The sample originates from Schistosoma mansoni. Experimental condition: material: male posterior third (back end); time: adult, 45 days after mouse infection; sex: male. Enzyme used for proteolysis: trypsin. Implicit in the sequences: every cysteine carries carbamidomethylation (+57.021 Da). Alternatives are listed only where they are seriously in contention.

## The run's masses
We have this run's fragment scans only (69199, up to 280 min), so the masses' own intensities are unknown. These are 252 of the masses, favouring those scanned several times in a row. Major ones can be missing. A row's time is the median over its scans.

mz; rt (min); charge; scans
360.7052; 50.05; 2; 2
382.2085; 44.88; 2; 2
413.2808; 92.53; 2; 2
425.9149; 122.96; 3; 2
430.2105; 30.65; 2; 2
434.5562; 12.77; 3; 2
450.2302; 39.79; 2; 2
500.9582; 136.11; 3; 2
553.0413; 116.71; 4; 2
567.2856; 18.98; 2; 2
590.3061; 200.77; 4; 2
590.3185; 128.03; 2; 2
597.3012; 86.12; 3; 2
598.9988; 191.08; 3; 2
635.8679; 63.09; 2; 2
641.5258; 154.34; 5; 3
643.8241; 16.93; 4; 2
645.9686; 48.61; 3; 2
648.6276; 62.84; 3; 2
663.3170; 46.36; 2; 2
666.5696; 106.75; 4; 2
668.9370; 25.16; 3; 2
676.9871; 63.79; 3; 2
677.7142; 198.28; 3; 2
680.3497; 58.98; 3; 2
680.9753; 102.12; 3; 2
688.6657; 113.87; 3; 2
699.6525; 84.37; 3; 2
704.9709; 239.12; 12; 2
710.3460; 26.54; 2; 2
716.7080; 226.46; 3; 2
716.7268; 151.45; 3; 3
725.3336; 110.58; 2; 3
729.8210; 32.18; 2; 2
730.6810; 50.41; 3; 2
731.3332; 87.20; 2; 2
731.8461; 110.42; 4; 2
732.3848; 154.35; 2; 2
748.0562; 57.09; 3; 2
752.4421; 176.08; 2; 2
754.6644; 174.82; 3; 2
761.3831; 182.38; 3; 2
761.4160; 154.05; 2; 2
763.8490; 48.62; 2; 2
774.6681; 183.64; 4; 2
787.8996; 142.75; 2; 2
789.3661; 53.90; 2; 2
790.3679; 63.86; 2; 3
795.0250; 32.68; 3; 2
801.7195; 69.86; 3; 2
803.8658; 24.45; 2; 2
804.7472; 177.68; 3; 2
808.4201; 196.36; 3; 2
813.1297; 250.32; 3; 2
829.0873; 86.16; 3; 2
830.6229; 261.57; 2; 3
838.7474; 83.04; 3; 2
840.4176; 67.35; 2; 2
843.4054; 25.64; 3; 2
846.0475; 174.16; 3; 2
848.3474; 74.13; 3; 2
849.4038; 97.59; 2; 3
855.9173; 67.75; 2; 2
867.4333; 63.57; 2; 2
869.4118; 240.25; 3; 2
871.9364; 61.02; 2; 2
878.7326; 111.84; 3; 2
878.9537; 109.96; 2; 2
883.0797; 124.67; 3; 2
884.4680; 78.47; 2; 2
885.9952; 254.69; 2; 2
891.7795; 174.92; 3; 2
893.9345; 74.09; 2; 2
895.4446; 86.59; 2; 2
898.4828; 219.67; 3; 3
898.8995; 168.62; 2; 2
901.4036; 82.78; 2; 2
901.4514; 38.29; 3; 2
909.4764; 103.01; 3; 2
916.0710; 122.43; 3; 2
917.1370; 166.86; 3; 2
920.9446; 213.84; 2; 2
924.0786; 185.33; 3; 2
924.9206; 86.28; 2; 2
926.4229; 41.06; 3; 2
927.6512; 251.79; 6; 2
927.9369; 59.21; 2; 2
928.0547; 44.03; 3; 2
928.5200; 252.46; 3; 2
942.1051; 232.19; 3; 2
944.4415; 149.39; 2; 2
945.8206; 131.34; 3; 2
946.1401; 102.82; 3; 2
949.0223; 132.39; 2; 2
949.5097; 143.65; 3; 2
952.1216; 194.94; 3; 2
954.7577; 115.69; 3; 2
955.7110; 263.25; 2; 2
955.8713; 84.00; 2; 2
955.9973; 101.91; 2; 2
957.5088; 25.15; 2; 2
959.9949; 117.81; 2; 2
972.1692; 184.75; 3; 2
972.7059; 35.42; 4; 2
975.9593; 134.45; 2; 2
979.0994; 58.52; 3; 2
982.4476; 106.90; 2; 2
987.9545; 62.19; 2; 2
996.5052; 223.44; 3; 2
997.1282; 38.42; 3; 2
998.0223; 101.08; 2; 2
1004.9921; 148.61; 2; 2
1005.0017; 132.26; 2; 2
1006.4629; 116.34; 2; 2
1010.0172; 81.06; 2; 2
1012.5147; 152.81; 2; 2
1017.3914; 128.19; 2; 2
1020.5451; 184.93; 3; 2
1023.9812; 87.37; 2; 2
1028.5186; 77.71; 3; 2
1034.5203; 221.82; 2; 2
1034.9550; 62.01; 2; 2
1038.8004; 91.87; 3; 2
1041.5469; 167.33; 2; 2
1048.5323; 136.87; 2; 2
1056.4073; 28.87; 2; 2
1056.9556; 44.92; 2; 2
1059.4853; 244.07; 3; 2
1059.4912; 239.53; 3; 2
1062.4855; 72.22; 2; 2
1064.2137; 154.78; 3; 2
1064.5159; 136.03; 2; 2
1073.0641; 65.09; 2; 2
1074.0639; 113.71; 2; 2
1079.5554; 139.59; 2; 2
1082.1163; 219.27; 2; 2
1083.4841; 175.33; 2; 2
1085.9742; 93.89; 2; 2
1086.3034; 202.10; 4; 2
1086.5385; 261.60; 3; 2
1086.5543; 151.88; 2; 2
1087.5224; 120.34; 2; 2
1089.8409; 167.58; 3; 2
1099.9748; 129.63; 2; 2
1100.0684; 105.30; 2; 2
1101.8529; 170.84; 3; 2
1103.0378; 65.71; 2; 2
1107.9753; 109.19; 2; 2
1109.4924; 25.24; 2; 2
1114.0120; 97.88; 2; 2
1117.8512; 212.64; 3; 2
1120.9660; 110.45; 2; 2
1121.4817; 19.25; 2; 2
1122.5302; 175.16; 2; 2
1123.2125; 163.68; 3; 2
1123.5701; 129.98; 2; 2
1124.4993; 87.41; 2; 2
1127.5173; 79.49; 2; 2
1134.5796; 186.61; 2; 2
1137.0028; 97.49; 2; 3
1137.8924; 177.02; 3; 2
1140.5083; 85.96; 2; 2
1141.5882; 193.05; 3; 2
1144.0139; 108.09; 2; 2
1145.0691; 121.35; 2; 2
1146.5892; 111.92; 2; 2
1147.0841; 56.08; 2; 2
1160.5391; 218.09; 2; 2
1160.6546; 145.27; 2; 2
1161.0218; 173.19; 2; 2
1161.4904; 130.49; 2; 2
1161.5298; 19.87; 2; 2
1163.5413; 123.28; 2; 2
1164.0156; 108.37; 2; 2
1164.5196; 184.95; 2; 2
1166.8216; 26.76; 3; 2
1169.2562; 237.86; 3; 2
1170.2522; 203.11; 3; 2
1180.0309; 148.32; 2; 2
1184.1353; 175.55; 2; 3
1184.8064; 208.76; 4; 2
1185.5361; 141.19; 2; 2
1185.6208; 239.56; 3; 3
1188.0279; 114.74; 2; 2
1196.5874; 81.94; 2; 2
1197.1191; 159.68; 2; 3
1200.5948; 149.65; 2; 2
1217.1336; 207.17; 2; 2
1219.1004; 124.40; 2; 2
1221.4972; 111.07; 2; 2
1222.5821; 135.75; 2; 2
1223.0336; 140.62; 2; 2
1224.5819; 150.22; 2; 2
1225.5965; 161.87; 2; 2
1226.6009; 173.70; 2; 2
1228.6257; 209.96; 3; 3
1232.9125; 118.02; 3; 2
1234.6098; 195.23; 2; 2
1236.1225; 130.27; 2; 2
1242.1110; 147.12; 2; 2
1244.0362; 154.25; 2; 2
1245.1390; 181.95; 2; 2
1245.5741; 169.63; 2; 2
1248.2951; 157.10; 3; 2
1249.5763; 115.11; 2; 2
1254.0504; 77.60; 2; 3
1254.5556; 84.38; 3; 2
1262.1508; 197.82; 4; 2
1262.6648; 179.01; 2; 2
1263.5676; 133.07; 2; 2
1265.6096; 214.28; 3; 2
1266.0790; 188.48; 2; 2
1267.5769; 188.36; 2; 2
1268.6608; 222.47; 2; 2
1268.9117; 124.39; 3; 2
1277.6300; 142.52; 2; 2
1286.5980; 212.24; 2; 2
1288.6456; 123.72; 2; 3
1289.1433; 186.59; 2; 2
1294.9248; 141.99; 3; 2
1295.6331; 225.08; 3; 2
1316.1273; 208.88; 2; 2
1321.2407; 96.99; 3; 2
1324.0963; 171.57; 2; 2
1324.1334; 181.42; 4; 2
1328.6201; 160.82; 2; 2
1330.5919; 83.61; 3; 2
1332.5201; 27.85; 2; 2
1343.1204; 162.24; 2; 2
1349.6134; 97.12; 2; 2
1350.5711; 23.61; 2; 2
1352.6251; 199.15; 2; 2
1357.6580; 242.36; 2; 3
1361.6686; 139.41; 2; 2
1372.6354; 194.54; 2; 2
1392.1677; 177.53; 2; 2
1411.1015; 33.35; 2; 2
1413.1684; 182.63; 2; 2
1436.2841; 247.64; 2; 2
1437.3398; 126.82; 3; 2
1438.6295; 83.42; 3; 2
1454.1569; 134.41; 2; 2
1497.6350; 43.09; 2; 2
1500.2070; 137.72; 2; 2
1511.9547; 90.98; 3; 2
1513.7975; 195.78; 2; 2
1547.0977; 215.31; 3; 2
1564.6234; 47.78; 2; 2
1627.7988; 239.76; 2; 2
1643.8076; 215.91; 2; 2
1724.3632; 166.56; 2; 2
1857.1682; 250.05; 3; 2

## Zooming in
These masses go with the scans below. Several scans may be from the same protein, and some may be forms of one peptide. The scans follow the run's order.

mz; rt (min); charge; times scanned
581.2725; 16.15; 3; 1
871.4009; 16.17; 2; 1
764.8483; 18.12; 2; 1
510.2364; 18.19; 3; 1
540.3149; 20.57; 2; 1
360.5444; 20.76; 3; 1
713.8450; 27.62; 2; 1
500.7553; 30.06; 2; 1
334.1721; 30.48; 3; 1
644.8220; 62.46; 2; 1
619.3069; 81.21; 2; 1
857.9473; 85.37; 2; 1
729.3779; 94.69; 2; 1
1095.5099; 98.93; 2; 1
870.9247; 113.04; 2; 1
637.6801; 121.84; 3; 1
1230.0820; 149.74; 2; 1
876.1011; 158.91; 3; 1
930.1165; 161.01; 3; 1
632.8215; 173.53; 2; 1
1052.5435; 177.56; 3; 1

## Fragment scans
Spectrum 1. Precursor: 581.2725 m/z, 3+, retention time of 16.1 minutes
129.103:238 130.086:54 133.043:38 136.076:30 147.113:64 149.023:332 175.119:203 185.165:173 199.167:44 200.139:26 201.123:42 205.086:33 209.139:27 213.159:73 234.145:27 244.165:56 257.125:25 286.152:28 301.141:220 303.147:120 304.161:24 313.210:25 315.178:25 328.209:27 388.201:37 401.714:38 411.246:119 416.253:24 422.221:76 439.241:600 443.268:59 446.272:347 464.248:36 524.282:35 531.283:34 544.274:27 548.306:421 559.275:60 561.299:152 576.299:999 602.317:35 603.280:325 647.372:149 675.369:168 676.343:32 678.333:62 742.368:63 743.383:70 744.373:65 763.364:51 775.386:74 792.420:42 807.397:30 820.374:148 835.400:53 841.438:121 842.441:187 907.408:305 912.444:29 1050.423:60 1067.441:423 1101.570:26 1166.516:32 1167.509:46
Assignment: RGPQHVCSGSDDGTIR [99%]
Fragment annotation:
129.103 238 ?
130.086 54 ?
133.043 38 Imm-C(cam)
136.076 30 ?
147.113 64 ?
149.023 332 ?
175.119 203 y1
185.165 173 ?
199.167 44 ?
200.139 26 ?
201.123 42 ?
205.086 33 ?
209.139 27 ?
213.159 73 ?
234.145 27 ?
244.165 56 ?
257.125 25 ?
286.152 28 ?
301.141 220 ?
303.147 120 ?
304.161 24 ?
313.210 25 ?
315.178 25 ?
328.209 27 ?
388.201 37 ?
401.714 38 ?
411.246 119 a4
416.253 24 ?
422.221 76 ?
439.241 600 b4
443.268 59 ?
446.272 347 y4
464.248 36 ?
524.282 35 ?
531.283 34 ?
544.274 27 y5-NH3
548.306 421 a5
559.275 60 b5-NH3
561.299 152 y5
576.299 999 b5
602.317 35 ?
603.280 325 ?
647.372 149 a6
675.369 168 b6
676.343 32 ?
678.333 62 ?
742.368 63 ?
743.383 70 ?
744.373 65 ?
763.364 51 y7
775.386 74 ?
792.420 42 ?
807.397 30 ?
820.374 148 y8
835.400 53 b7
841.438 121 ?
842.441 187 ?
907.408 305 y9
912.444 29 ?
1050.423 60 y10-NH3
1067.441 423 y10
1101.570 26 ?
1166.516 32 y11
1167.509 46 y11 M+1

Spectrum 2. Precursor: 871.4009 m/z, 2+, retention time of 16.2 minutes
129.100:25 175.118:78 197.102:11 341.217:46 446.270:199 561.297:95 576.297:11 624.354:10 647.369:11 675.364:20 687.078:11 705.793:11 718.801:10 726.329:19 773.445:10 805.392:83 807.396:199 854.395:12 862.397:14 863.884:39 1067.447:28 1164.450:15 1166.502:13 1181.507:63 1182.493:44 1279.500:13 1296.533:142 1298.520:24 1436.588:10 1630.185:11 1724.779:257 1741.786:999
The same neutral mass as scan 1, in a different charge state and at about the same time. Shared peaks include scan 1's b5, b6, y1, y4, y5, y10 and y11.
Assignment: RGPQHVCSGSDDGTIR [90%]
Fragment annotation:
129.100 25 ?
175.118 78 y1
197.102 11 b2-NH3
341.217 46 ?
446.270 199 y4
561.297 95 y5
576.297 11 b5
624.354 10 ?
647.369 11 a6
675.364 20 b6
687.078 11 ?
705.793 11 ?
718.801 10 b14-H2O²⁺
726.329 19 ?
773.445 10 ?
805.392 83 ?
807.396 199 ?
854.395 12 ?
862.397 14 parent-H2O²⁺
863.884 39 ?
1067.447 28 y10
1164.450 15 ?
1166.502 13 y11
1181.507 63 b11
1182.493 44 ?
1279.500 13 b12-NH3
1296.533 142 b12
1298.520 24 ?
1436.588 10 b14-H2O
1630.185 11 ?
1724.779 257 ?
1741.786 999 parent

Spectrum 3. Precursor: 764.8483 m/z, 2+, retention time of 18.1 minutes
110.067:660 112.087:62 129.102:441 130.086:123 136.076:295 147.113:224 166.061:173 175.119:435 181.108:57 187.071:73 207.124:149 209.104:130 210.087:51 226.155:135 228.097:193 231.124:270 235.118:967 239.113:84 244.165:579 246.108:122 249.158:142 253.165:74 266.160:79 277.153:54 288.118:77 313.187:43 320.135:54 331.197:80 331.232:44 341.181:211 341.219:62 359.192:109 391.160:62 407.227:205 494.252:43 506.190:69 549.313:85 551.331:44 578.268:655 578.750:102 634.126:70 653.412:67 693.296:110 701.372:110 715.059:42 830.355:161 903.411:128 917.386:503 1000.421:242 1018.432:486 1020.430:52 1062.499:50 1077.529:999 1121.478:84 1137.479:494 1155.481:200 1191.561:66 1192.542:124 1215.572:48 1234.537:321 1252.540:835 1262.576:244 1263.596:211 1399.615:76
Assignment: LYPHTSHDSGVCR [99%]
Fragment annotation:
110.067 660 ?
112.087 62 Imm-R-NH3
129.102 441 ?
130.086 123 ?
136.076 295 Imm-Y
147.113 224 ?
166.061 173 ?
175.119 435 y1
181.108 57 ?
187.071 73 ?
207.124 149 ?
209.104 130 ?
210.087 51 ?
226.155 135 ?
228.097 193 ?
231.124 270 ?
235.118 967 ?
239.113 84 ?
244.165 579 ?
246.108 122 ?
249.158 142 a2
253.165 74 ?
266.160 79 ?
277.153 54 b2
288.118 77 ?
313.187 43 ?
320.135 54 ?
331.197 80 ?
331.232 44 ?
341.181 211 ?
341.219 62 ?
359.192 109 ?
391.160 62 ?
407.227 205 ?
494.252 43 ?
506.190 69 ?
549.313 85 ?
551.331 44 ?
578.268 655 y5
578.750 102 ?
634.126 70 ?
653.412 67 ?
693.296 110 y6
701.372 110 ?
715.059 42 ?
830.355 161 y7
903.411 128 ?
917.386 503 y8
1000.421 242 y9-H2O
1018.432 486 y9
1020.430 52 ?
1062.499 50 ?
1077.529 999 ?
1121.478 84 ?
1137.479 494 y10-H2O
1155.481 200 y10
1191.561 66 ?
1192.542 124 ?
1215.572 48 ?
1234.537 321 y11-H2O
1252.540 835 y11
1262.576 244 ?
1263.596 211 ?
1399.615 76 ?

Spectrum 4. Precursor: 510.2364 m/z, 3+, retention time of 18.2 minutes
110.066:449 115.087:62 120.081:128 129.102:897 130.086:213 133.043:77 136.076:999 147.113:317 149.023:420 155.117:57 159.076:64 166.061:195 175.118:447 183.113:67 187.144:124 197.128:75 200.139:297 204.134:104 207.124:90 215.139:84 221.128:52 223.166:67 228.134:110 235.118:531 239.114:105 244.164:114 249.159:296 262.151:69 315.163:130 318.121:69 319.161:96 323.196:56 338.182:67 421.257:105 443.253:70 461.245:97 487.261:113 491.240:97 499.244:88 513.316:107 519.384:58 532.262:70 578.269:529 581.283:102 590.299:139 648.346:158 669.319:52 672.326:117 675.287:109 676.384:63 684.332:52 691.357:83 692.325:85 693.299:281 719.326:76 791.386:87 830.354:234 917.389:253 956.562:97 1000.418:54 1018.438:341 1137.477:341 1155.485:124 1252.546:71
Same neutral mass as scan 3, at another charge and at about the same time. The peaks in common include that scan's y1, y5, y6, y7, y8, y9, y10 and y11.
Assignment: LYPHTSHDSGVCR [99%]
Fragment annotation:
110.066 449 ?
115.087 62 ?
120.081 128 ?
129.102 897 ?
130.086 213 ?
133.043 77 Imm-C(cam)
136.076 999 Imm-Y
147.113 317 ?
149.023 420 ?
155.117 57 ?
159.076 64 ?
166.061 195 ?
175.118 447 y1
183.113 67 ?
187.144 124 ?
197.128 75 ?
200.139 297 ?
204.134 104 ?
207.124 90 ?
215.139 84 ?
221.128 52 ?
223.166 67 ?
228.134 110 ?
235.118 531 ?
239.114 105 ?
244.164 114 ?
249.159 296 a2
262.151 69 ?
315.163 130 ?
318.121 69 y2-NH3
319.161 96 ?
323.196 56 ?
338.182 67 ?
421.257 105 ?
443.253 70 ?
461.245 97 ?
487.261 113 ?
491.240 97 y4
499.244 88 ?
513.316 107 ?
519.384 58 ?
532.262 70 ?
578.269 529 y5
581.283 102 ?
590.299 139 ?
648.346 158 ?
669.319 52 ?
672.326 117 ?
675.287 109 y6-H2O
676.384 63 ?
684.332 52 ?
691.357 83 ?
692.325 85 ?
693.299 281 y6
719.326 76 ?
791.386 87 ?
830.354 234 y7
917.389 253 y8
956.562 97 ?
1000.418 54 y9-H2O
1018.438 341 y9
1137.477 341 y10-H2O
1155.485 124 y10
1252.546 71 y11

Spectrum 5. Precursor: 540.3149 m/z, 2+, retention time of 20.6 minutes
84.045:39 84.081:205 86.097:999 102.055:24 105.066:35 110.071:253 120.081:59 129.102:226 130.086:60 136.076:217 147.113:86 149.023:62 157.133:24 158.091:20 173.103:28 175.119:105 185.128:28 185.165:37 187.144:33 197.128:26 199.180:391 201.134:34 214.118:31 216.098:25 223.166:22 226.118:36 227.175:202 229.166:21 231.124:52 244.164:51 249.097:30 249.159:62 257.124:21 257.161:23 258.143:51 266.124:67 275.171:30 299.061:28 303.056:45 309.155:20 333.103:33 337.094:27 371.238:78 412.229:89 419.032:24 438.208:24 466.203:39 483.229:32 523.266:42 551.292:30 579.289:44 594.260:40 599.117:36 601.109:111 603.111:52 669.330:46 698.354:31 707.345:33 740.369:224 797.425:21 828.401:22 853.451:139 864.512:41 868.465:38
Assignment: LLIAEQHQK [99%]
Fragment annotation:
84.045 39 Imm-E-H2O
84.081 205 Imm-K-NH3
86.097 999 Imm-L/I
102.055 24 Imm-E
105.066 35 ?
110.071 253 Imm-H
120.081 59 ?
129.102 226 y1-H2O
130.086 60 y1-NH3
136.076 217 ?
147.113 86 y1
149.023 62 ?
157.133 24 internal-IA-CO
158.091 20 ?
173.103 28 ?
175.119 105 ?
185.128 28 internal-IA
185.165 37 ?
187.144 33 ?
197.128 26 ?
199.180 391 a2
201.134 34 ?
214.118 31 ?
216.098 25 ?
223.166 22 ?
226.118 36 ?
227.175 202 b2
229.166 21 ?
231.124 52 ?
244.164 51 ?
249.097 30 ?
249.159 62 ?
257.124 21 ?
257.161 23 y2-H2O
258.143 51 y2-NH3
266.124 67 internal-QH
275.171 30 y2
299.061 28 ?
303.056 45 ?
309.155 20 ?
333.103 33 ?
337.094 27 ?
371.238 78 ?
412.229 89 y3
419.032 24 ?
438.208 24 ?
466.203 39 internal-AEQH
483.229 32 ?
523.266 42 y4-NH3
551.292 30 ?
579.289 44 ?
594.260 40 ?
599.117 36 ?
601.109 111 ?
603.111 52 ?
669.330 46 y5
698.354 31 ?
707.345 33 ?
740.369 224 y6
797.425 21 ?
828.401 22 ?
853.451 139 y7
864.512 41 ?
868.465 38 ?

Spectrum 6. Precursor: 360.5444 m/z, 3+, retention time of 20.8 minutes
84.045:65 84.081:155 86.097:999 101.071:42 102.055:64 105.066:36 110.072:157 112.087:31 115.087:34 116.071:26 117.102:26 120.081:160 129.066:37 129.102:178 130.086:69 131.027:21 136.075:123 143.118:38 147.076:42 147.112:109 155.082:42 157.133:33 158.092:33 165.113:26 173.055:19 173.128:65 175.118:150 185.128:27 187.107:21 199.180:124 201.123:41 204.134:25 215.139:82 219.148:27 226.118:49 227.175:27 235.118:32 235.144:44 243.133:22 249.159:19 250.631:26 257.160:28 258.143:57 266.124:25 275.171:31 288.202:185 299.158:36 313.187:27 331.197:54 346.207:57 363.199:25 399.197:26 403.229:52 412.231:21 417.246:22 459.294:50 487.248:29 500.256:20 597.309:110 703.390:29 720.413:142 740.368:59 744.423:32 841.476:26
Same neutral mass as scan 5, at another charge and at about the same time. Shared peaks include that scan's b2, y1, y2, y3 and y6.
Assignment: LLIAEQHQK [99%]
Fragment annotation:
84.045 65 Imm-E-H2O
84.081 155 Imm-K-NH3
86.097 999 Imm-L/I
101.071 42 Imm-Q
102.055 64 Imm-E
105.066 36 ?
110.072 157 Imm-H
112.087 31 ?
115.087 34 ?
116.071 26 ?
117.102 26 ?
120.081 160 ?
129.066 37 ?
129.102 178 y1-H2O
130.086 69 y1-NH3
131.027 21 ?
136.075 123 ?
143.118 38 ?
147.076 42 ?
147.112 109 y1
155.082 42 ?
157.133 33 ?
158.092 33 ?
165.113 26 ?
173.055 19 ?
173.128 65 ?
175.118 150 ?
185.128 27 ?
187.107 21 ?
199.180 124 a2
201.123 41 ?
204.134 25 ?
215.139 82 ?
219.148 27 ?
226.118 49 ?
227.175 27 b2
235.118 32 ?
235.144 44 ?
243.133 22 ?
249.159 19 ?
250.631 26 ?
257.160 28 y2-H2O
258.143 57 y2-NH3
266.124 25 ?
275.171 31 y2
288.202 185 ?
299.158 36 ?
313.187 27 ?
331.197 54 ?
346.207 57 ?
363.199 25 ?
399.197 26 ?
403.229 52 b7²⁺
412.231 21 y3
417.246 22 ?
459.294 50 ?
487.248 29 ?
500.256 20 ?
597.309 110 ?
703.390 29 ?
720.413 142 ?
740.368 59 y6
744.423 32 ?
841.476 26 ?

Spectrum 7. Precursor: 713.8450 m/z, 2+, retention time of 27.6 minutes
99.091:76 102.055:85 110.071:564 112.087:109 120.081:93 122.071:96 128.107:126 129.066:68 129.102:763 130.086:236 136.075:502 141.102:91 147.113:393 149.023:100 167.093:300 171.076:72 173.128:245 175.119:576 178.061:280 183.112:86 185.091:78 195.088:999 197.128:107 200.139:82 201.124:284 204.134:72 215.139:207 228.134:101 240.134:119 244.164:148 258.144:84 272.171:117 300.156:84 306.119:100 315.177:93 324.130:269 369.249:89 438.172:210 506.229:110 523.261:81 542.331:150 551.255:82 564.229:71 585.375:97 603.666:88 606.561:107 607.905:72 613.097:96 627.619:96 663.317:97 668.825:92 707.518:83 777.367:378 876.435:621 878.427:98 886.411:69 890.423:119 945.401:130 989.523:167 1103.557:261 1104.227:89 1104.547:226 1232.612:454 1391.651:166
Assignment: GHENIVNSCAVAR [99%]
Fragment annotation:
99.091 76 ?
102.055 85 Imm-E
110.071 564 Imm-H
112.087 109 Imm-R-NH3
120.081 93 ?
122.071 96 ?
128.107 126 ?
129.066 68 ?
129.102 763 ?
130.086 236 ?
136.075 502 ?
141.102 91 ?
147.113 393 ?
149.023 100 ?
167.093 300 a2
171.076 72 ?
173.128 245 ?
175.119 576 y1
178.061 280 ?
183.112 86 ?
185.091 78 ?
195.088 999 b2
197.128 107 ?
200.139 82 internal-NI-CO
201.124 284 ?
204.134 72 ?
215.139 207 ?
228.134 101 internal-NI
240.134 119 ?
244.164 148 ?
258.144 84 ?
272.171 117 ?
300.156 84 ?
306.119 100 b3-H2O
315.177 93 ?
324.130 269 b3
369.249 89 ?
438.172 210 b4
506.229 110 ?
523.261 81 a5
542.331 150 ?
551.255 82 b5
564.229 71 ?
585.375 97 ?
603.666 88 ?
606.561 107 ?
607.905 72 ?
613.097 96 ?
627.619 96 ?
663.317 97 y6
668.825 92 ?
707.518 83 ?
777.367 378 y7
876.435 621 y8
878.427 98 ?
886.411 69 ?
890.423 119 ?
945.401 130 ?
989.523 167 y9
1103.557 261 y10
1104.227 89 ?
1104.547 226 ?
1232.612 454 y11
1391.651 166 ?

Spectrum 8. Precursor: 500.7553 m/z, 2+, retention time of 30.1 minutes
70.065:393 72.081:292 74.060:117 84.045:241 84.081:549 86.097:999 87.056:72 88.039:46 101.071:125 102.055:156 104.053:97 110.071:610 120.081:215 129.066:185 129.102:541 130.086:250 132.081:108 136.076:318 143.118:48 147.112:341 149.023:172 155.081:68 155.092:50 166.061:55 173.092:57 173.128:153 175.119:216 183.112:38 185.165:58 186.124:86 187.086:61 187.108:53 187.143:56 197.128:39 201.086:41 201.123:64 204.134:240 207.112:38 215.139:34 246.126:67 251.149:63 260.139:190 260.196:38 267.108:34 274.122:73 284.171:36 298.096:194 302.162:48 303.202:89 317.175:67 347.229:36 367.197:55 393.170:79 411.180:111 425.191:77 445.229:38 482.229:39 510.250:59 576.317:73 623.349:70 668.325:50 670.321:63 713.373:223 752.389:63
Assignment: TWHCIVGK [99%]
Fragment annotation:
70.065 393 ?
72.081 292 Imm-V
74.060 117 a1
84.045 241 ?
84.081 549 Imm-K-NH3
86.097 999 Imm-L/I
87.056 72 ?
88.039 46 ?
101.071 125 ?
102.055 156 ?
104.053 97 ?
110.071 610 Imm-H
120.081 215 ?
129.066 185 ?
129.102 541 y1-H2O
130.086 250 y1-NH3
132.081 108 ?
136.076 318 ?
143.118 48 ?
147.112 341 y1
149.023 172 ?
155.081 68 ?
155.092 50 ?
166.061 55 ?
173.092 57 ?
173.128 153 ?
175.119 216 ?
183.112 38 ?
185.165 58 ?
186.124 86 y2-H2O
187.086 61 ?
187.108 53 y2-NH3
187.143 56 ?
197.128 39 ?
201.086 41 ?
201.123 64 ?
204.134 240 y2
207.112 38 ?
215.139 34 ?
246.126 67 ?
251.149 63 ?
260.139 190 a2
260.196 38 ?
267.108 34 ?
274.122 73 ?
284.171 36 ?
298.096 194 ?
302.162 48 ?
303.202 89 y3
317.175 67 ?
347.229 36 ?
367.197 55 ?
393.170 79 ?
411.180 111 internal-HCI
425.191 77 b3
445.229 38 ?
482.229 39 ?
510.250 59 internal-HCIV
576.317 73 y5
623.349 70 ?
668.325 50 ?
670.321 63 ?
713.373 223 y6
752.389 63 ?

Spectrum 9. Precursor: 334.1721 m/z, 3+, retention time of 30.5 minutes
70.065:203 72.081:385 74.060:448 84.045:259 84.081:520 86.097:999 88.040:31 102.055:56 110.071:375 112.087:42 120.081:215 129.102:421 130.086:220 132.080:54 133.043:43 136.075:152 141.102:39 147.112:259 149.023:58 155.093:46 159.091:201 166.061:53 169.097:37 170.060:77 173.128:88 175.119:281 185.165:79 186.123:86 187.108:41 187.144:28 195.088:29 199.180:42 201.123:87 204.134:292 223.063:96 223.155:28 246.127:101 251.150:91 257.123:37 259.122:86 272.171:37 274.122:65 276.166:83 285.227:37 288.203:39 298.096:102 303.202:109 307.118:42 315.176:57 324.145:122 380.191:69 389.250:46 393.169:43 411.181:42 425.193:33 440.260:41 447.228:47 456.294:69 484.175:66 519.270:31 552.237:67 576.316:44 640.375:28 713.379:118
Same neutral mass as scan 8, in a different charge state and at about the same time. Shared peaks include scan 8's b3, y1, y2, y3, y5 and y6.
Assignment: TWHCIVGK [99%]
Fragment annotation:
70.065 203 ?
72.081 385 Imm-V
74.060 448 y1²⁺
84.045 259 ?
84.081 520 Imm-K-NH3
86.097 999 Imm-L/I
88.040 31 ?
102.055 56 ?
110.071 375 Imm-H
112.087 42 ?
120.081 215 ?
129.102 421 y1-H2O
130.086 220 y1-NH3
132.080 54 ?
133.043 43 Imm-C(cam)
136.075 152 ?
141.102 39 ?
147.112 259 y1
149.023 58 ?
155.093 46 ?
159.091 201 Imm-W
166.061 53 ?
169.097 37 ?
170.060 77 ?
173.128 88 ?
175.119 281 ?
185.165 79 ?
186.123 86 y2-H2O
187.108 41 y2-NH3
187.144 28 ?
195.088 29 ?
199.180 42 ?
201.123 87 ?
204.134 292 y2
223.063 96 ?
223.155 28 ?
246.127 101 internal-CI-CO
251.150 91 ?
257.123 37 ?
259.122 86 ?
272.171 37 ?
274.122 65 internal-CI
276.166 83 ?
285.227 37 ?
288.203 39 ?
298.096 102 internal-HC
303.202 109 y3
307.118 42 ?
315.176 57 ?
324.145 122 internal-WH
380.191 69 ?
389.250 46 ?
393.169 43 ?
411.181 42 internal-HCI
425.193 33 b3
440.260 41 ?
447.228 47 ?
456.294 69 ?
484.175 66 internal-WHC
519.270 31 ?
552.237 67 ?
576.316 44 y5
640.375 28 ?
713.379 118 y6

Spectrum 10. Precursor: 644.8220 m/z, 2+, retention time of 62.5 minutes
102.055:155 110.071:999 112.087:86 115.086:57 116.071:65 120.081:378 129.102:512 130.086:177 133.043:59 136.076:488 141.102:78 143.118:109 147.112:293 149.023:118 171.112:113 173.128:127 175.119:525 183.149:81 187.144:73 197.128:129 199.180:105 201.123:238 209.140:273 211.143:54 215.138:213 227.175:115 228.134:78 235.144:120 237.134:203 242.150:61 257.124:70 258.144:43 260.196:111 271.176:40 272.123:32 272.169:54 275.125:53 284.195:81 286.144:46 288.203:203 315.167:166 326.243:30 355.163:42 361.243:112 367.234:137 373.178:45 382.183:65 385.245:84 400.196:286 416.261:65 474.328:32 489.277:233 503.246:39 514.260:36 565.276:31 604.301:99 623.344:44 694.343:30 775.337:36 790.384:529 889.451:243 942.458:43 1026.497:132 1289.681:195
Assignment: YVHVWDVNTR [99%]
Fragment annotation:
102.055 155 ?
110.071 999 Imm-H
112.087 86 Imm-R-NH3
115.086 57 ?
116.071 65 ?
120.081 378 ?
129.102 512 ?
130.086 177 ?
133.043 59 ?
136.076 488 Imm-Y
141.102 78 ?
143.118 109 ?
147.112 293 ?
149.023 118 ?
171.112 113 ?
173.128 127 ?
175.119 525 y1
183.149 81 ?
187.144 73 ?
197.128 129 ?
199.180 105 ?
201.123 238 ?
209.140 273 ?
211.143 54 ?
215.138 213 ?
227.175 115 ?
228.134 78 ?
235.144 120 a2
237.134 203 ?
242.150 61 ?
257.124 70 ?
258.144 43 ?
260.196 111 ?
271.176 40 ?
272.123 32 ?
272.169 54 ?
275.125 53 ?
284.195 81 ?
286.144 46 ?
288.203 203 ?
315.167 166 internal-VNT
326.243 30 ?
355.163 42 ?
361.243 112 ?
367.234 137 ?
373.178 45 y3-NH3
382.183 65 b3-H2O
385.245 84 ?
400.196 286 b3
416.261 65 ?
474.328 32 ?
489.277 233 y4
503.246 39 ?
514.260 36 ?
565.276 31 ?
604.301 99 y5
623.344 44 ?
694.343 30 ?
775.337 36 ?
790.384 529 y6
889.451 243 y7
942.458 43 ?
1026.497 132 y8
1289.681 195 ?

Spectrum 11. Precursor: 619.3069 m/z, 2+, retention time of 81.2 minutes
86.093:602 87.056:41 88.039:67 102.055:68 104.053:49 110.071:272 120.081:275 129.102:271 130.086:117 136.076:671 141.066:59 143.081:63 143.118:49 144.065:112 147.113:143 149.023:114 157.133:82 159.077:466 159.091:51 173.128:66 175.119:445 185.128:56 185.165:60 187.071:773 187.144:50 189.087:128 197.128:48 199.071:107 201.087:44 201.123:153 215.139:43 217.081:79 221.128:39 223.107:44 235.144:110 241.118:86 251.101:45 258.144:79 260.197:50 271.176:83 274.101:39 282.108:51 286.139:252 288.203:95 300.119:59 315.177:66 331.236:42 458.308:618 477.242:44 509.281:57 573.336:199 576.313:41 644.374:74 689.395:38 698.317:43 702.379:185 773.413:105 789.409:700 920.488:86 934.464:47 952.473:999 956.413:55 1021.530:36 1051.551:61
Assignment: DTTFEQEVIR [99%]
Fragment annotation:
86.093 602 ?
87.056 41 ?
88.039 67 a1
102.055 68 Imm-E
104.053 49 ?
110.071 272 ?
120.081 275 Imm-F
129.102 271 ?
130.086 117 ?
136.076 671 ?
141.066 59 ?
143.081 63 ?
143.118 49 ?
144.065 112 ?
147.113 143 ?
149.023 114 ?
157.133 82 ?
159.077 466 ?
159.091 51 ?
173.128 66 ?
175.119 445 y1
185.128 56 ?
185.165 60 ?
187.071 773 ?
187.144 50 ?
189.087 128 a2
197.128 48 ?
199.071 107 b2-H2O
201.087 44 ?
201.123 153 ?
215.139 43 ?
217.081 79 b2
221.128 39 ?
223.107 44 ?
235.144 110 ?
241.118 86 ?
251.101 45 ?
258.144 79 ?
260.197 50 ?
271.176 83 y2-NH3
274.101 39 ?
282.108 51 ?
286.139 252 ?
288.203 95 y2
300.119 59 b3-H2O
315.177 66 ?
331.236 42 ?
458.308 618 ?
477.242 44 ?
509.281 57 ?
573.336 199 ?
576.313 41 ?
644.374 74 y5
689.395 38 ?
698.317 43 ?
702.379 185 ?
773.413 105 y6
789.409 700 ?
920.488 86 y7
934.464 47 ?
952.473 999 ?
956.413 55 ?
1021.530 36 y8
1051.551 61 ?

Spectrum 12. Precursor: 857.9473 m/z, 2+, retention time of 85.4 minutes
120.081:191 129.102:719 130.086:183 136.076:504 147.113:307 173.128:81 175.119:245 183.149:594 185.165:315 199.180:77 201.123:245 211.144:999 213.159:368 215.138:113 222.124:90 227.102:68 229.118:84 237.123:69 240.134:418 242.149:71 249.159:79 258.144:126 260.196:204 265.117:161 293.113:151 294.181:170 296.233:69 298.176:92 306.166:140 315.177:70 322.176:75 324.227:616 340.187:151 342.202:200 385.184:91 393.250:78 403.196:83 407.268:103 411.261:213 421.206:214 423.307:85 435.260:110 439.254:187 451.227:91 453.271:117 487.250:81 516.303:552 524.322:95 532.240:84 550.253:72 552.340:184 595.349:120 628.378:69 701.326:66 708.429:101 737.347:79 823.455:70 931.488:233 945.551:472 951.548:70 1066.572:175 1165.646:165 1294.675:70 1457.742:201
Assignment: EKYEVDKDIATYIK [99%]
Fragment annotation:
120.081 191 ?
129.102 719 y1-H2O
130.086 183 y1-NH3
136.076 504 Imm-Y
147.113 307 y1
173.128 81 ?
175.119 245 ?
183.149 594 ?
185.165 315 ?
199.180 77 ?
201.123 245 ?
211.144 999 ?
213.159 368 ?
215.138 113 ?
222.124 90 ?
227.102 68 ?
229.118 84 ?
237.123 69 ?
240.134 418 b2-H2O
242.149 71 ?
249.159 79 ?
258.144 126 b2
260.196 204 y2
265.117 161 ?
293.113 151 ?
294.181 170 ?
296.233 69 ?
298.176 92 ?
306.166 140 ?
315.177 70 ?
322.176 75 ?
324.227 616 ?
340.187 151 ?
342.202 200 ?
385.184 91 ?
393.250 78 ?
403.196 83 b3-H2O
407.268 103 ?
411.261 213 ?
421.206 214 b3
423.307 85 ?
435.260 110 ?
439.254 187 ?
451.227 91 ?
453.271 117 ?
487.250 81 ?
516.303 552 ?
524.322 95 ?
532.240 84 b4-H2O
550.253 72 b4
552.340 184 ?
595.349 120 y5
628.378 69 ?
701.326 66 ?
708.429 101 y6
737.347 79 ?
823.455 70 y7
931.488 233 ?
945.551 472 ?
951.548 70 y8
1066.572 175 y9
1165.646 165 y10
1294.675 70 y11
1457.742 201 y12

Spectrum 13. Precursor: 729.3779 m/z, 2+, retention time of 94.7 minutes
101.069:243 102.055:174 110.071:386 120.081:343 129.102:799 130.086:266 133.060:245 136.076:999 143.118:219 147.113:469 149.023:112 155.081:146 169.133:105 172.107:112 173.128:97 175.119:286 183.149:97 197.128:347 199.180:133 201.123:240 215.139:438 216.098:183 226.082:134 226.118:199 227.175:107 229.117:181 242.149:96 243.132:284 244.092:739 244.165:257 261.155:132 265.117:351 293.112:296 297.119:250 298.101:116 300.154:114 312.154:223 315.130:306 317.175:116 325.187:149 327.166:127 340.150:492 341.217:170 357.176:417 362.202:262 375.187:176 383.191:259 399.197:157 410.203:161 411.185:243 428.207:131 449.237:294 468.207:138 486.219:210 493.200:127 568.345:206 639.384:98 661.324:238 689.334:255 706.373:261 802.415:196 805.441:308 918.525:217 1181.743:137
Assignment: YEVDKDIATYIK [55%]; or DLQEKCPVFPPK [15%]
The evidence is split between these peptides.
Fragment annotation for the leading candidate:
101.069 243 ?
102.055 174 Imm-E
110.071 386 ?
120.081 343 ?
129.102 799 y1-H2O
130.086 266 y1-NH3
133.060 245 ?
136.076 999 Imm-Y
143.118 219 ?
147.113 469 y1
149.023 112 ?
155.081 146 ?
169.133 105 ?
172.107 112 ?
173.128 97 ?
175.119 286 ?
183.149 97 ?
197.128 347 ?
199.180 133 ?
201.123 240 ?
215.139 438 ?
216.098 183 ?
226.082 134 ?
226.118 199 ?
227.175 107 ?
229.117 181 ?
242.149 96 ?
243.132 284 ?
244.092 739 ?
244.165 257 ?
261.155 132 ?
265.117 351 a2
293.112 296 b2
297.119 250 ?
298.101 116 ?
300.154 114 ?
312.154 223 ?
315.130 306 ?
317.175 116 ?
325.187 149 ?
327.166 127 ?
340.150 492 ?
341.217 170 ?
357.176 417 ?
362.202 262 ?
375.187 176 ?
383.191 259 ?
399.197 157 ?
410.203 161 ?
411.185 243 ?
428.207 131 ?
449.237 294 ?
468.207 138 ?
486.219 210 ?
493.200 127 ?
568.345 206 ?
639.384 98 ?
661.324 238 ?
689.334 255 ?
706.373 261 ?
802.415 196 ?
805.441 308 y7-H2O
918.525 217 ?
1181.743 137 ?

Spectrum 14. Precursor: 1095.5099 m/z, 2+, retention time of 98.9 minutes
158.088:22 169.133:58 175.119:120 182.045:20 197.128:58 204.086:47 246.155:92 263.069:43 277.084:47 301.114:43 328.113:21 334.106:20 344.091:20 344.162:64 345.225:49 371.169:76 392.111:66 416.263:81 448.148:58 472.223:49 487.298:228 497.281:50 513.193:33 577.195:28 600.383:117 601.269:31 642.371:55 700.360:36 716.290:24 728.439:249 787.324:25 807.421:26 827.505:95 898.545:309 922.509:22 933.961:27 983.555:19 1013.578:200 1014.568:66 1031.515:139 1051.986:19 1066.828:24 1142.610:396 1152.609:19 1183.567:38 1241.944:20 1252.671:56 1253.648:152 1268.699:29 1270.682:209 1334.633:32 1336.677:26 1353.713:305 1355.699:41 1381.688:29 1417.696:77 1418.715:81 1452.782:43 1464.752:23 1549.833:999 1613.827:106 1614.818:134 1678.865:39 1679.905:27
Assignment: NADM[Oxidation]EPVM[Oxidation]QEDAVQIAAVAR [99%]
Fragment annotation:
158.088 22 ?
169.133 58 internal-PV-CO
175.119 120 y1
182.045 20 ?
197.128 58 internal-PV
204.086 47 ?
246.155 92 y2
263.069 43 internal-DM[Oxidation]
277.084 47 internal-M[Oxidation]E
301.114 43 b3
328.113 21 ?
334.106 20 internal-ADM[Oxidation]
344.091 20 ?
344.162 64 internal-PVM[Oxidation]
345.225 49 y3
371.169 76 ?
392.111 66 internal-DM[Oxidation]E
416.263 81 y4
448.148 58 b4
472.223 49 internal-PVM[Oxidation]Q
487.298 228 y5
497.281 50 ?
513.193 33 b5-CH4SO
577.195 28 b5
600.383 117 y6
601.269 31 ?
642.371 55 ?
700.360 36 y13-H2O²⁺
716.290 24 internal-PVM[Oxidation]QED
728.439 249 y7
787.324 25 ?
807.421 26 y15²⁺
827.505 95 y8
898.545 309 y9
922.509 22 ?
933.961 27 ?
983.555 19 ?
1013.578 200 y10
1014.568 66 ?
1031.515 139 ?
1051.986 19 ?
1066.828 24 ?
1142.610 396 y11
1152.609 19 ?
1183.567 38 ?
1241.944 20 ?
1252.671 56 y12-H2O
1253.648 152 y12-NH3
1268.699 29 ?
1270.682 209 y12
1334.633 32 ?
1336.677 26 ?
1353.713 305 y13-CH4SO
1355.699 41 ?
1381.688 29 ?
1417.696 77 y13
1418.715 81 ?
1452.782 43 y14-CH4SO
1464.752 23 ?
1549.833 999 y15-CH4SO
1613.827 106 y15
1614.818 134 y15 M+1
1678.865 39 y16-CH4SO
1679.905 27 ?

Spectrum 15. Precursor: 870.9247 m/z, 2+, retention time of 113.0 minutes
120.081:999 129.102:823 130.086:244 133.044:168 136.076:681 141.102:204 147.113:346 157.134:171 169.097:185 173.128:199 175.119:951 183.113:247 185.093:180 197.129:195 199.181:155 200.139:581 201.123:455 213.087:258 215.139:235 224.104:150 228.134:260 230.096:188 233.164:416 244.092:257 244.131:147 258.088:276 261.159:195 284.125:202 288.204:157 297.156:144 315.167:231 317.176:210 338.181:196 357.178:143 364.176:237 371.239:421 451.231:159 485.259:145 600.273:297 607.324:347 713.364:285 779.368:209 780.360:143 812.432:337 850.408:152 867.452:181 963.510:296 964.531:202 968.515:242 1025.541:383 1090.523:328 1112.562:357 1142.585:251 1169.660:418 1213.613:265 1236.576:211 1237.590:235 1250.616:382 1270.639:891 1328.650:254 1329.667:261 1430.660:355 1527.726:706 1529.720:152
Assignment: NVPCGTSGGVVIYFDR [99%]
Fragment annotation:
120.081 999 Imm-F
129.102 823 ?
130.086 244 ?
133.044 168 Imm-C(cam)
136.076 681 Imm-Y
141.102 204 ?
147.113 346 ?
157.134 171 ?
169.097 185 ?
173.128 199 ?
175.119 951 y1
183.113 247 ?
185.093 180 ?
197.129 195 ?
199.181 155 ?
200.139 581 ?
201.123 455 ?
213.087 258 ?
215.139 235 ?
224.104 150 ?
228.134 260 ?
230.096 188 ?
233.164 416 ?
244.092 257 ?
244.131 147 ?
258.088 276 ?
261.159 195 ?
284.125 202 ?
288.204 157 ?
297.156 144 ?
315.167 231 ?
317.176 210 ?
338.181 196 ?
357.178 143 ?
364.176 237 ?
371.239 421 ?
451.231 159 ?
485.259 145 ?
600.273 297 y4
607.324 347 y11²⁺
713.364 285 y5
779.368 209 ?
780.360 143 ?
812.432 337 y6
850.408 152 ?
867.452 181 ?
963.510 296 ?
964.531 202 ?
968.515 242 y8
1025.541 383 y9
1090.523 328 ?
1112.562 357 y10
1142.585 251 ?
1169.660 418 ?
1213.613 265 y11
1236.576 211 ?
1237.590 235 ?
1250.616 382 ?
1270.639 891 y12
1328.650 254 ?
1329.667 261 ?
1430.660 355 y13
1527.726 706 y14
1529.720 152 ?

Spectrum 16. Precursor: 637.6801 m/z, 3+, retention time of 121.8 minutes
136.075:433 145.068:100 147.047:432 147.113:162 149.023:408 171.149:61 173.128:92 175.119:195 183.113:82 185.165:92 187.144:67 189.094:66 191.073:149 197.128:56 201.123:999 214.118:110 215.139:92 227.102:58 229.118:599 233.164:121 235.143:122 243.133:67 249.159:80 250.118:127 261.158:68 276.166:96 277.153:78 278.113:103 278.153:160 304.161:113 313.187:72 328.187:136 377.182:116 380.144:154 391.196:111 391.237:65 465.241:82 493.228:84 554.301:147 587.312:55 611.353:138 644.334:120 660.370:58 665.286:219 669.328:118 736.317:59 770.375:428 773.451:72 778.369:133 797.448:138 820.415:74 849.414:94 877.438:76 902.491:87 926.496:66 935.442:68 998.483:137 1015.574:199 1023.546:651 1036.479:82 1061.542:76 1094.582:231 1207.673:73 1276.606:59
Assignment: VEVVNYLAPESVHDIVK [99%]
Fragment annotation:
136.075 433 Imm-Y
145.068 100 ?
147.047 432 ?
147.113 162 y1
149.023 408 ?
171.149 61 ?
173.128 92 ?
175.119 195 ?
183.113 82 ?
185.165 92 ?
187.144 67 ?
189.094 66 ?
191.073 149 ?
197.128 56 ?
201.123 999 a2
214.118 110 ?
215.139 92 ?
227.102 58 ?
229.118 599 b2
233.164 121 ?
235.143 122 ?
243.133 67 ?
249.159 80 ?
250.118 127 ?
261.158 68 ?
276.166 96 ?
277.153 78 ?
278.113 103 ?
278.153 160 ?
304.161 113 ?
313.187 72 internal-VVN
328.187 136 b3
377.182 116 internal-VNY
380.144 154 ?
391.196 111 internal-NYL
391.237 65 ?
465.241 82 ?
493.228 84 ?
554.301 147 ?
587.312 55 ?
611.353 138 y5
644.334 120 ?
660.370 58 ?
665.286 219 internal-PESVHD
669.328 118 ?
736.317 59 ?
770.375 428 ?
773.451 72 ?
778.369 133 ?
797.448 138 y7
820.415 74 ?
849.414 94 ?
877.438 76 ?
902.491 87 ?
926.496 66 y8
935.442 68 ?
998.483 137 ?
1015.574 199 ?
1023.546 651 y9
1036.479 82 ?
1061.542 76 ?
1094.582 231 y10
1207.673 73 y11
1276.606 59 ?

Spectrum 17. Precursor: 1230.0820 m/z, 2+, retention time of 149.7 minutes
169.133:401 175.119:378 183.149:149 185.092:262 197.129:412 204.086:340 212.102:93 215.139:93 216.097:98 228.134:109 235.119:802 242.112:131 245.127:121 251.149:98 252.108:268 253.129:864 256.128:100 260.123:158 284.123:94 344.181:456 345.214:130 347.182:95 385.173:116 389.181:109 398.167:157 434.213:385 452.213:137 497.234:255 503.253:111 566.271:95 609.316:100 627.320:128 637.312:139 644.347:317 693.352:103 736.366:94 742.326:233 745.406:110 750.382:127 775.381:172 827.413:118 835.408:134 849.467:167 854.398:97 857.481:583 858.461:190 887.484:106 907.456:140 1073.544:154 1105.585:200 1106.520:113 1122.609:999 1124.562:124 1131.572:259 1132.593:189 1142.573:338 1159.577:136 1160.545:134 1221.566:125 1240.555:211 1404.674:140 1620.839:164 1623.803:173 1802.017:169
Assignment: not identified

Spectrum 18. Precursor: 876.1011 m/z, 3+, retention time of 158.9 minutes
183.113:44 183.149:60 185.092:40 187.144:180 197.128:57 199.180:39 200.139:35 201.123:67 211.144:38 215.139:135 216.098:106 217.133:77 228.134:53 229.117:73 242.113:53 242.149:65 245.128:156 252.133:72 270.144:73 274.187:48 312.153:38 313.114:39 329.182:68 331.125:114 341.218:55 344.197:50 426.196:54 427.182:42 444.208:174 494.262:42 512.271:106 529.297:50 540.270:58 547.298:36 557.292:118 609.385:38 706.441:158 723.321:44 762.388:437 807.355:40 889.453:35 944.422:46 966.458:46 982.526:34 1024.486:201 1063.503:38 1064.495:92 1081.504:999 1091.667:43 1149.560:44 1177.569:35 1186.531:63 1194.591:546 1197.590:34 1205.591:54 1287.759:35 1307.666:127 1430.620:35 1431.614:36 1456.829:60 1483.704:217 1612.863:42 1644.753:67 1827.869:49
Assignment: SQIIEVEDISSSISDNFMENIKK [60%]
Fragment annotation:
183.113 44 ?
183.149 60 ?
185.092 40 ?
187.144 180 ?
197.128 57 ?
199.180 39 ?
200.139 35 ?
201.123 67 ?
211.144 38 ?
215.139 135 ?
216.098 106 b2
217.133 77 ?
228.134 53 ?
229.117 73 ?
242.113 53 ?
242.149 65 ?
245.128 156 ?
252.133 72 ?
270.144 73 ?
274.187 48 ?
312.153 38 b3-NH3
313.114 39 ?
329.182 68 b3
331.125 114 ?
341.218 55 ?
344.197 50 ?
426.196 54 ?
427.182 42 ?
444.208 174 ?
494.262 42 ?
512.271 106 y8²⁺
529.297 50 ?
540.270 58 ?
547.298 36 ?
557.292 118 ?
609.385 38 ?
706.441 158 ?
723.321 44 ?
762.388 437 ?
807.355 40 ?
889.453 35 ?
944.422 46 ?
966.458 46 ?
982.526 34 ?
1024.486 201 ?
1063.503 38 ?
1064.495 92 ?
1081.504 999 ?
1091.667 43 ?
1149.560 44 y20²⁺
1177.569 35 ?
1186.531 63 ?
1194.591 546 ?
1197.590 34 y21-NH3²⁺
1205.591 54 ?
1287.759 35 ?
1307.666 127 ?
1430.620 35 ?
1431.614 36 ?
1456.829 60 ?
1483.704 217 ?
1612.863 42 ?
1644.753 67 ?
1827.869 49 y16

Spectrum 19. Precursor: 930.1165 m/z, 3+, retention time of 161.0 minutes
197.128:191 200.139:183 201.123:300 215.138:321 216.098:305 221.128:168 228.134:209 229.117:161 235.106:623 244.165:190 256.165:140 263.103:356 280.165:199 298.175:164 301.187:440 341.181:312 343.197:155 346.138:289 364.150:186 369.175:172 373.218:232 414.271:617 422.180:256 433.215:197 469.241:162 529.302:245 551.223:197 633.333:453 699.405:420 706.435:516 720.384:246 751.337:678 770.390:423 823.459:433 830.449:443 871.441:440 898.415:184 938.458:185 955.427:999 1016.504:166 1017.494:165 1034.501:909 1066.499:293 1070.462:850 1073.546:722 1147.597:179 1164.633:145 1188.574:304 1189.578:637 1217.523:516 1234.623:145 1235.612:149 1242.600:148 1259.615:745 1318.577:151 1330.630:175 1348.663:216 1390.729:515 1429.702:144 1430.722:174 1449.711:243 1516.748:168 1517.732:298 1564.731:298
Assignment: SIPSLSTLDFYDTNSIYTHSLGSNR [99%]
Fragment annotation:
197.128 191 ?
200.139 183 ?
201.123 300 b2
215.138 321 ?
216.098 305 ?
221.128 168 ?
228.134 209 ?
229.117 161 ?
235.106 623 ?
244.165 190 ?
256.165 140 ?
263.103 356 ?
280.165 199 b3-H2O
298.175 164 b3
301.187 440 ?
341.181 312 ?
343.197 155 ?
346.138 289 ?
364.150 186 ?
369.175 172 ?
373.218 232 ?
414.271 617 ?
422.180 256 ?
433.215 197 y4
469.241 162 ?
529.302 245 ?
551.223 197 ?
633.333 453 y6
699.405 420 ?
706.435 516 ?
720.384 246 ?
751.337 678 ?
770.390 423 y7
823.459 433 ?
830.449 443 ?
871.441 440 y8
898.415 184 ?
938.458 185 ?
955.427 999 ?
1016.504 166 y9-H2O
1017.494 165 ?
1034.501 909 y9
1066.499 293 ?
1070.462 850 ?
1073.546 722 ?
1147.597 179 y10
1164.633 145 ?
1188.574 304 ?
1189.578 637 ?
1217.523 516 ?
1234.623 145 y11
1235.612 149 ?
1242.600 148 ?
1259.615 745 ?
1318.577 151 ?
1330.630 175 ?
1348.663 216 y12
1390.729 515 ?
1429.702 144 ?
1430.722 174 ?
1449.711 243 y13
1516.748 168 ?
1517.732 298 ?
1564.731 298 y14

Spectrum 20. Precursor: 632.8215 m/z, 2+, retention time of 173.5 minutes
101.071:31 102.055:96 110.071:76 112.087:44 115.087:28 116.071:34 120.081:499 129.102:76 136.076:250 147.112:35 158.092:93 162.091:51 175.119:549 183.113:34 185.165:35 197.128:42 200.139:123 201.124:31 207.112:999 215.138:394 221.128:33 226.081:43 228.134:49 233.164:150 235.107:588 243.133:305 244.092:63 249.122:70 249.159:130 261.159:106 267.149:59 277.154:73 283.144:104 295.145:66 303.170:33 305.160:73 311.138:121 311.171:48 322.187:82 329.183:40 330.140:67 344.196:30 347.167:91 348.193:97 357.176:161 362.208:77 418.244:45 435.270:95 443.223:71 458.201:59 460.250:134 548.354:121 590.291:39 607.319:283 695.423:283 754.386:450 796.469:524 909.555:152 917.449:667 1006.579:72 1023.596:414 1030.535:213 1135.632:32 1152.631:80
Assignment: SFIYFFLGDR [99%]
Fragment annotation:
101.071 31 ?
102.055 96 ?
110.071 76 ?
112.087 44 Imm-R-NH3
115.087 28 ?
116.071 34 ?
120.081 499 Imm-F
129.102 76 ?
136.076 250 Imm-Y
147.112 35 ?
158.092 93 y1-NH3
162.091 51 ?
175.119 549 y1
183.113 34 ?
185.165 35 ?
197.128 42 ?
200.139 123 ?
201.124 31 ?
207.112 999 a2
215.138 394 ?
221.128 33 ?
226.081 43 ?
228.134 49 ?
233.164 150 internal-FI-CO
235.107 588 b2
243.133 305 ?
244.092 63 ?
249.122 70 ?
249.159 130 internal-IY-CO
261.159 106 internal-FI
267.149 59 internal-FF-CO
277.154 73 internal-IY
283.144 104 internal-YF-CO
295.145 66 internal-FF
303.170 33 ?
305.160 73 ?
311.138 121 internal-YF
311.171 48 ?
322.187 82 ?
329.183 40 ?
330.140 67 y3-NH3
344.196 30 ?
347.167 91 y3
348.193 97 b3
357.176 161 ?
362.208 77 ?
418.244 45 ?
435.270 95 ?
443.223 71 y4-NH3
458.201 59 ?
460.250 134 y4
548.354 121 ?
590.291 39 y5-NH3
607.319 283 y5
695.423 283 ?
754.386 450 y6
796.469 524 ?
909.555 152 ?
917.449 667 y7
1006.579 72 ?
1023.596 414 ?
1030.535 213 y8
1135.632 32 ?
1152.631 80 ?
Another precursor seems to contribute: LENLTFLLFR [z=2] - 243.133 (b2); 322.187 (y2); 357.176 (b3); 435.270 (y3); 548.354 (y4); 695.423 (y5); 796.469 (y6); 909.555 (y7); 1023.596 (y8); 1152.631 (y9)

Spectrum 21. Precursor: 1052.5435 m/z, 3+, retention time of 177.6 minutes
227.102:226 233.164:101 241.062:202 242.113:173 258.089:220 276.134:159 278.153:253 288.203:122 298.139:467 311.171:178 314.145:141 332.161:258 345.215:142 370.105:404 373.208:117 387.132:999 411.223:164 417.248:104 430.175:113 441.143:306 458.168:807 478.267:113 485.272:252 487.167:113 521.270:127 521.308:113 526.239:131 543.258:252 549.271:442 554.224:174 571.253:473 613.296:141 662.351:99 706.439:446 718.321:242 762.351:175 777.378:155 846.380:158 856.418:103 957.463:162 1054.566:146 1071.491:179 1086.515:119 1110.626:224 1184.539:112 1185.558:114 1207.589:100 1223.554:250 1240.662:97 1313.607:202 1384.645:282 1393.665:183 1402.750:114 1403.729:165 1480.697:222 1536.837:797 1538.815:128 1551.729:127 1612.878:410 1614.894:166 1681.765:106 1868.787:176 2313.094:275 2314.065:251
Assignment: EITETTIGSKVVDVVVNVPTYYTDAERR at M+1 [25%]; or LQSLVDKSKNILM[Oxidation]NHDPYSPPEDVELR at M+2 [20%]
The evidence is split between these peptides.
Fragment annotation for the leading candidate:
227.102 226 ?
233.164 101 ?
241.062 202 ?
242.113 173 ?
258.089 220 ?
276.134 159 ?
278.153 253 ?
288.203 122 ?
298.139 467 ?
311.171 178 ?
314.145 141 ?
332.161 258 ?
345.215 142 ?
370.105 404 ?
373.208 117 ?
387.132 999 ?
411.223 164 ?
417.248 104 ?
430.175 113 ?
441.143 306 ?
458.168 807 ?
478.267 113 ?
485.272 252 ?
487.167 113 ?
521.270 127 ?
521.308 113 ?
526.239 131 ?
543.258 252 ?
549.271 442 ?
554.224 174 ?
571.253 473 ?
613.296 141 ?
662.351 99 ?
706.439 446 ?
718.321 242 ?
762.351 175 ?
777.378 155 ?
846.380 158 ?
856.418 103 ?
957.463 162 ?
1054.566 146 ?
1071.491 179 ?
1086.515 119 ?
1110.626 224 ?
1184.539 112 ?
1185.558 114 ?
1207.589 100 ?
1223.554 250 ?
1240.662 97 y22²⁺
1313.607 202 ?
1384.645 282 ?
1393.665 183 ?
1402.750 114 ?
1403.729 165 b26-H2O²⁺
1480.697 222 ?
1536.837 797 ?
1538.815 128 ?
1551.729 127 ?
1612.878 410 ?
1614.894 166 ?
1681.765 106 ?
1868.787 176 ?
2313.094 275 ?
2314.065 251 ?

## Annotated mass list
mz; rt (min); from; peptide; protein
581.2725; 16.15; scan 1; RGPQHVCSGSDDGTIR; U5 small nuclear ribonucleoprotein 40 kDa protein (G4VPH0)
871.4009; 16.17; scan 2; RGPQHVCSGSDDGTIR; U5 small nuclear ribonucleoprotein 40 kDa protein (G4VPH0)
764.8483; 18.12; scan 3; LYPHTSHDSGVCR; Protein kinase domain-containing protein (A0A3Q0KMT4)
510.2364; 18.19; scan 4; LYPHTSHDSGVCR; Protein kinase domain-containing protein (A0A3Q0KMT4)
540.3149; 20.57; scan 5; LLIAEQHQK; PHB domain-containing protein (A0A5K4F2M4)
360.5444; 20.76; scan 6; LLIAEQHQK; PHB domain-containing protein (A0A5K4F2M4)
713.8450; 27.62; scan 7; GHENIVNSCAVAR; U5 small nuclear ribonucleoprotein 40 kDa protein (G4VPH0)
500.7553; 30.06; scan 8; TWHCIVGK; Dynein light chain (A0A3Q0KUT2)
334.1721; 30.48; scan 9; TWHCIVGK; Dynein light chain (A0A3Q0KUT2)
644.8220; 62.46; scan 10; YVHVWDVNTR; U5 small nuclear ribonucleoprotein 40 kDa protein (G4VPH0)
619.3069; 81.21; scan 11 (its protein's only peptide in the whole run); DTTFEQEVIR; Protein disulfide-isomerase (G4VCI6) (rests on one peptide)
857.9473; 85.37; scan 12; EKYEVDKDIATYIK; Dynein light chain (A0A3Q0KUT2)
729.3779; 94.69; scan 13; YEVDKDIATYIK (uncertain); Dynein light chain (A0A3Q0KUT2), if the peptide is right
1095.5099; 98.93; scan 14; NADM[Oxidation]EPVM[Oxidation]QEDAVQIAAVAR; Dynein light chain (A0A3Q0KUT2)
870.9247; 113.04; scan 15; NVPCGTSGGVVIYFDR; PHB domain-containing protein (A0A5K4F2M4)
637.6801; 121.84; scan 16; VEVVNYLAPESVHDIVK; PHB domain-containing protein (A0A5K4F2M4)
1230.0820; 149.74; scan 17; unknown; -
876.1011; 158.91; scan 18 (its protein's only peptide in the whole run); SQIIEVEDISSSISDNFMENIKK (uncertain); NAChR subunit (ShAR1-alpha-like) (A0A3Q0KDZ7), if the peptide is right (rests on one peptide)
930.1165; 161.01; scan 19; SIPSLSTLDFYDTNSIYTHSLGSNR; Protein kinase domain-containing protein (A0A3Q0KMT4)
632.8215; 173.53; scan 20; SFIYFFLGDR; Dynein light chain (A0A3Q0KUT2)
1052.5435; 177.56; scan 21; EITETTIGSKVVDVVVNVPTYYTDAERR at M+1 (only a guess); -

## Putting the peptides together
- Scans 1, 2, 7 and 10: 3 peptides of U5 small nuclear ribonucleoprotein 40 kDa protein (G4VPH0). These scans cover residues 155-183 and 314-323 of its 367 residues.
- Scans 3, 4 and 19: 2 peptides of Protein kinase domain-containing protein (A0A3Q0KMT4). These scans cover residues 312-324 and 411-435 of its 537 residues.
- Scans 5, 6, 15 and 16: 3 peptides of PHB domain-containing protein (A0A5K4F2M4). These scans cover residues 76-108 and 196-204 of its 335 residues.
- Scans 8, 9, 12, 14 and 20: 4 peptides of Dynein light chain (A0A3Q0KUT2). These scans cover residues 10-43, 53-60 and 72-81 of its 89 residues. Scan 13 may belong here too.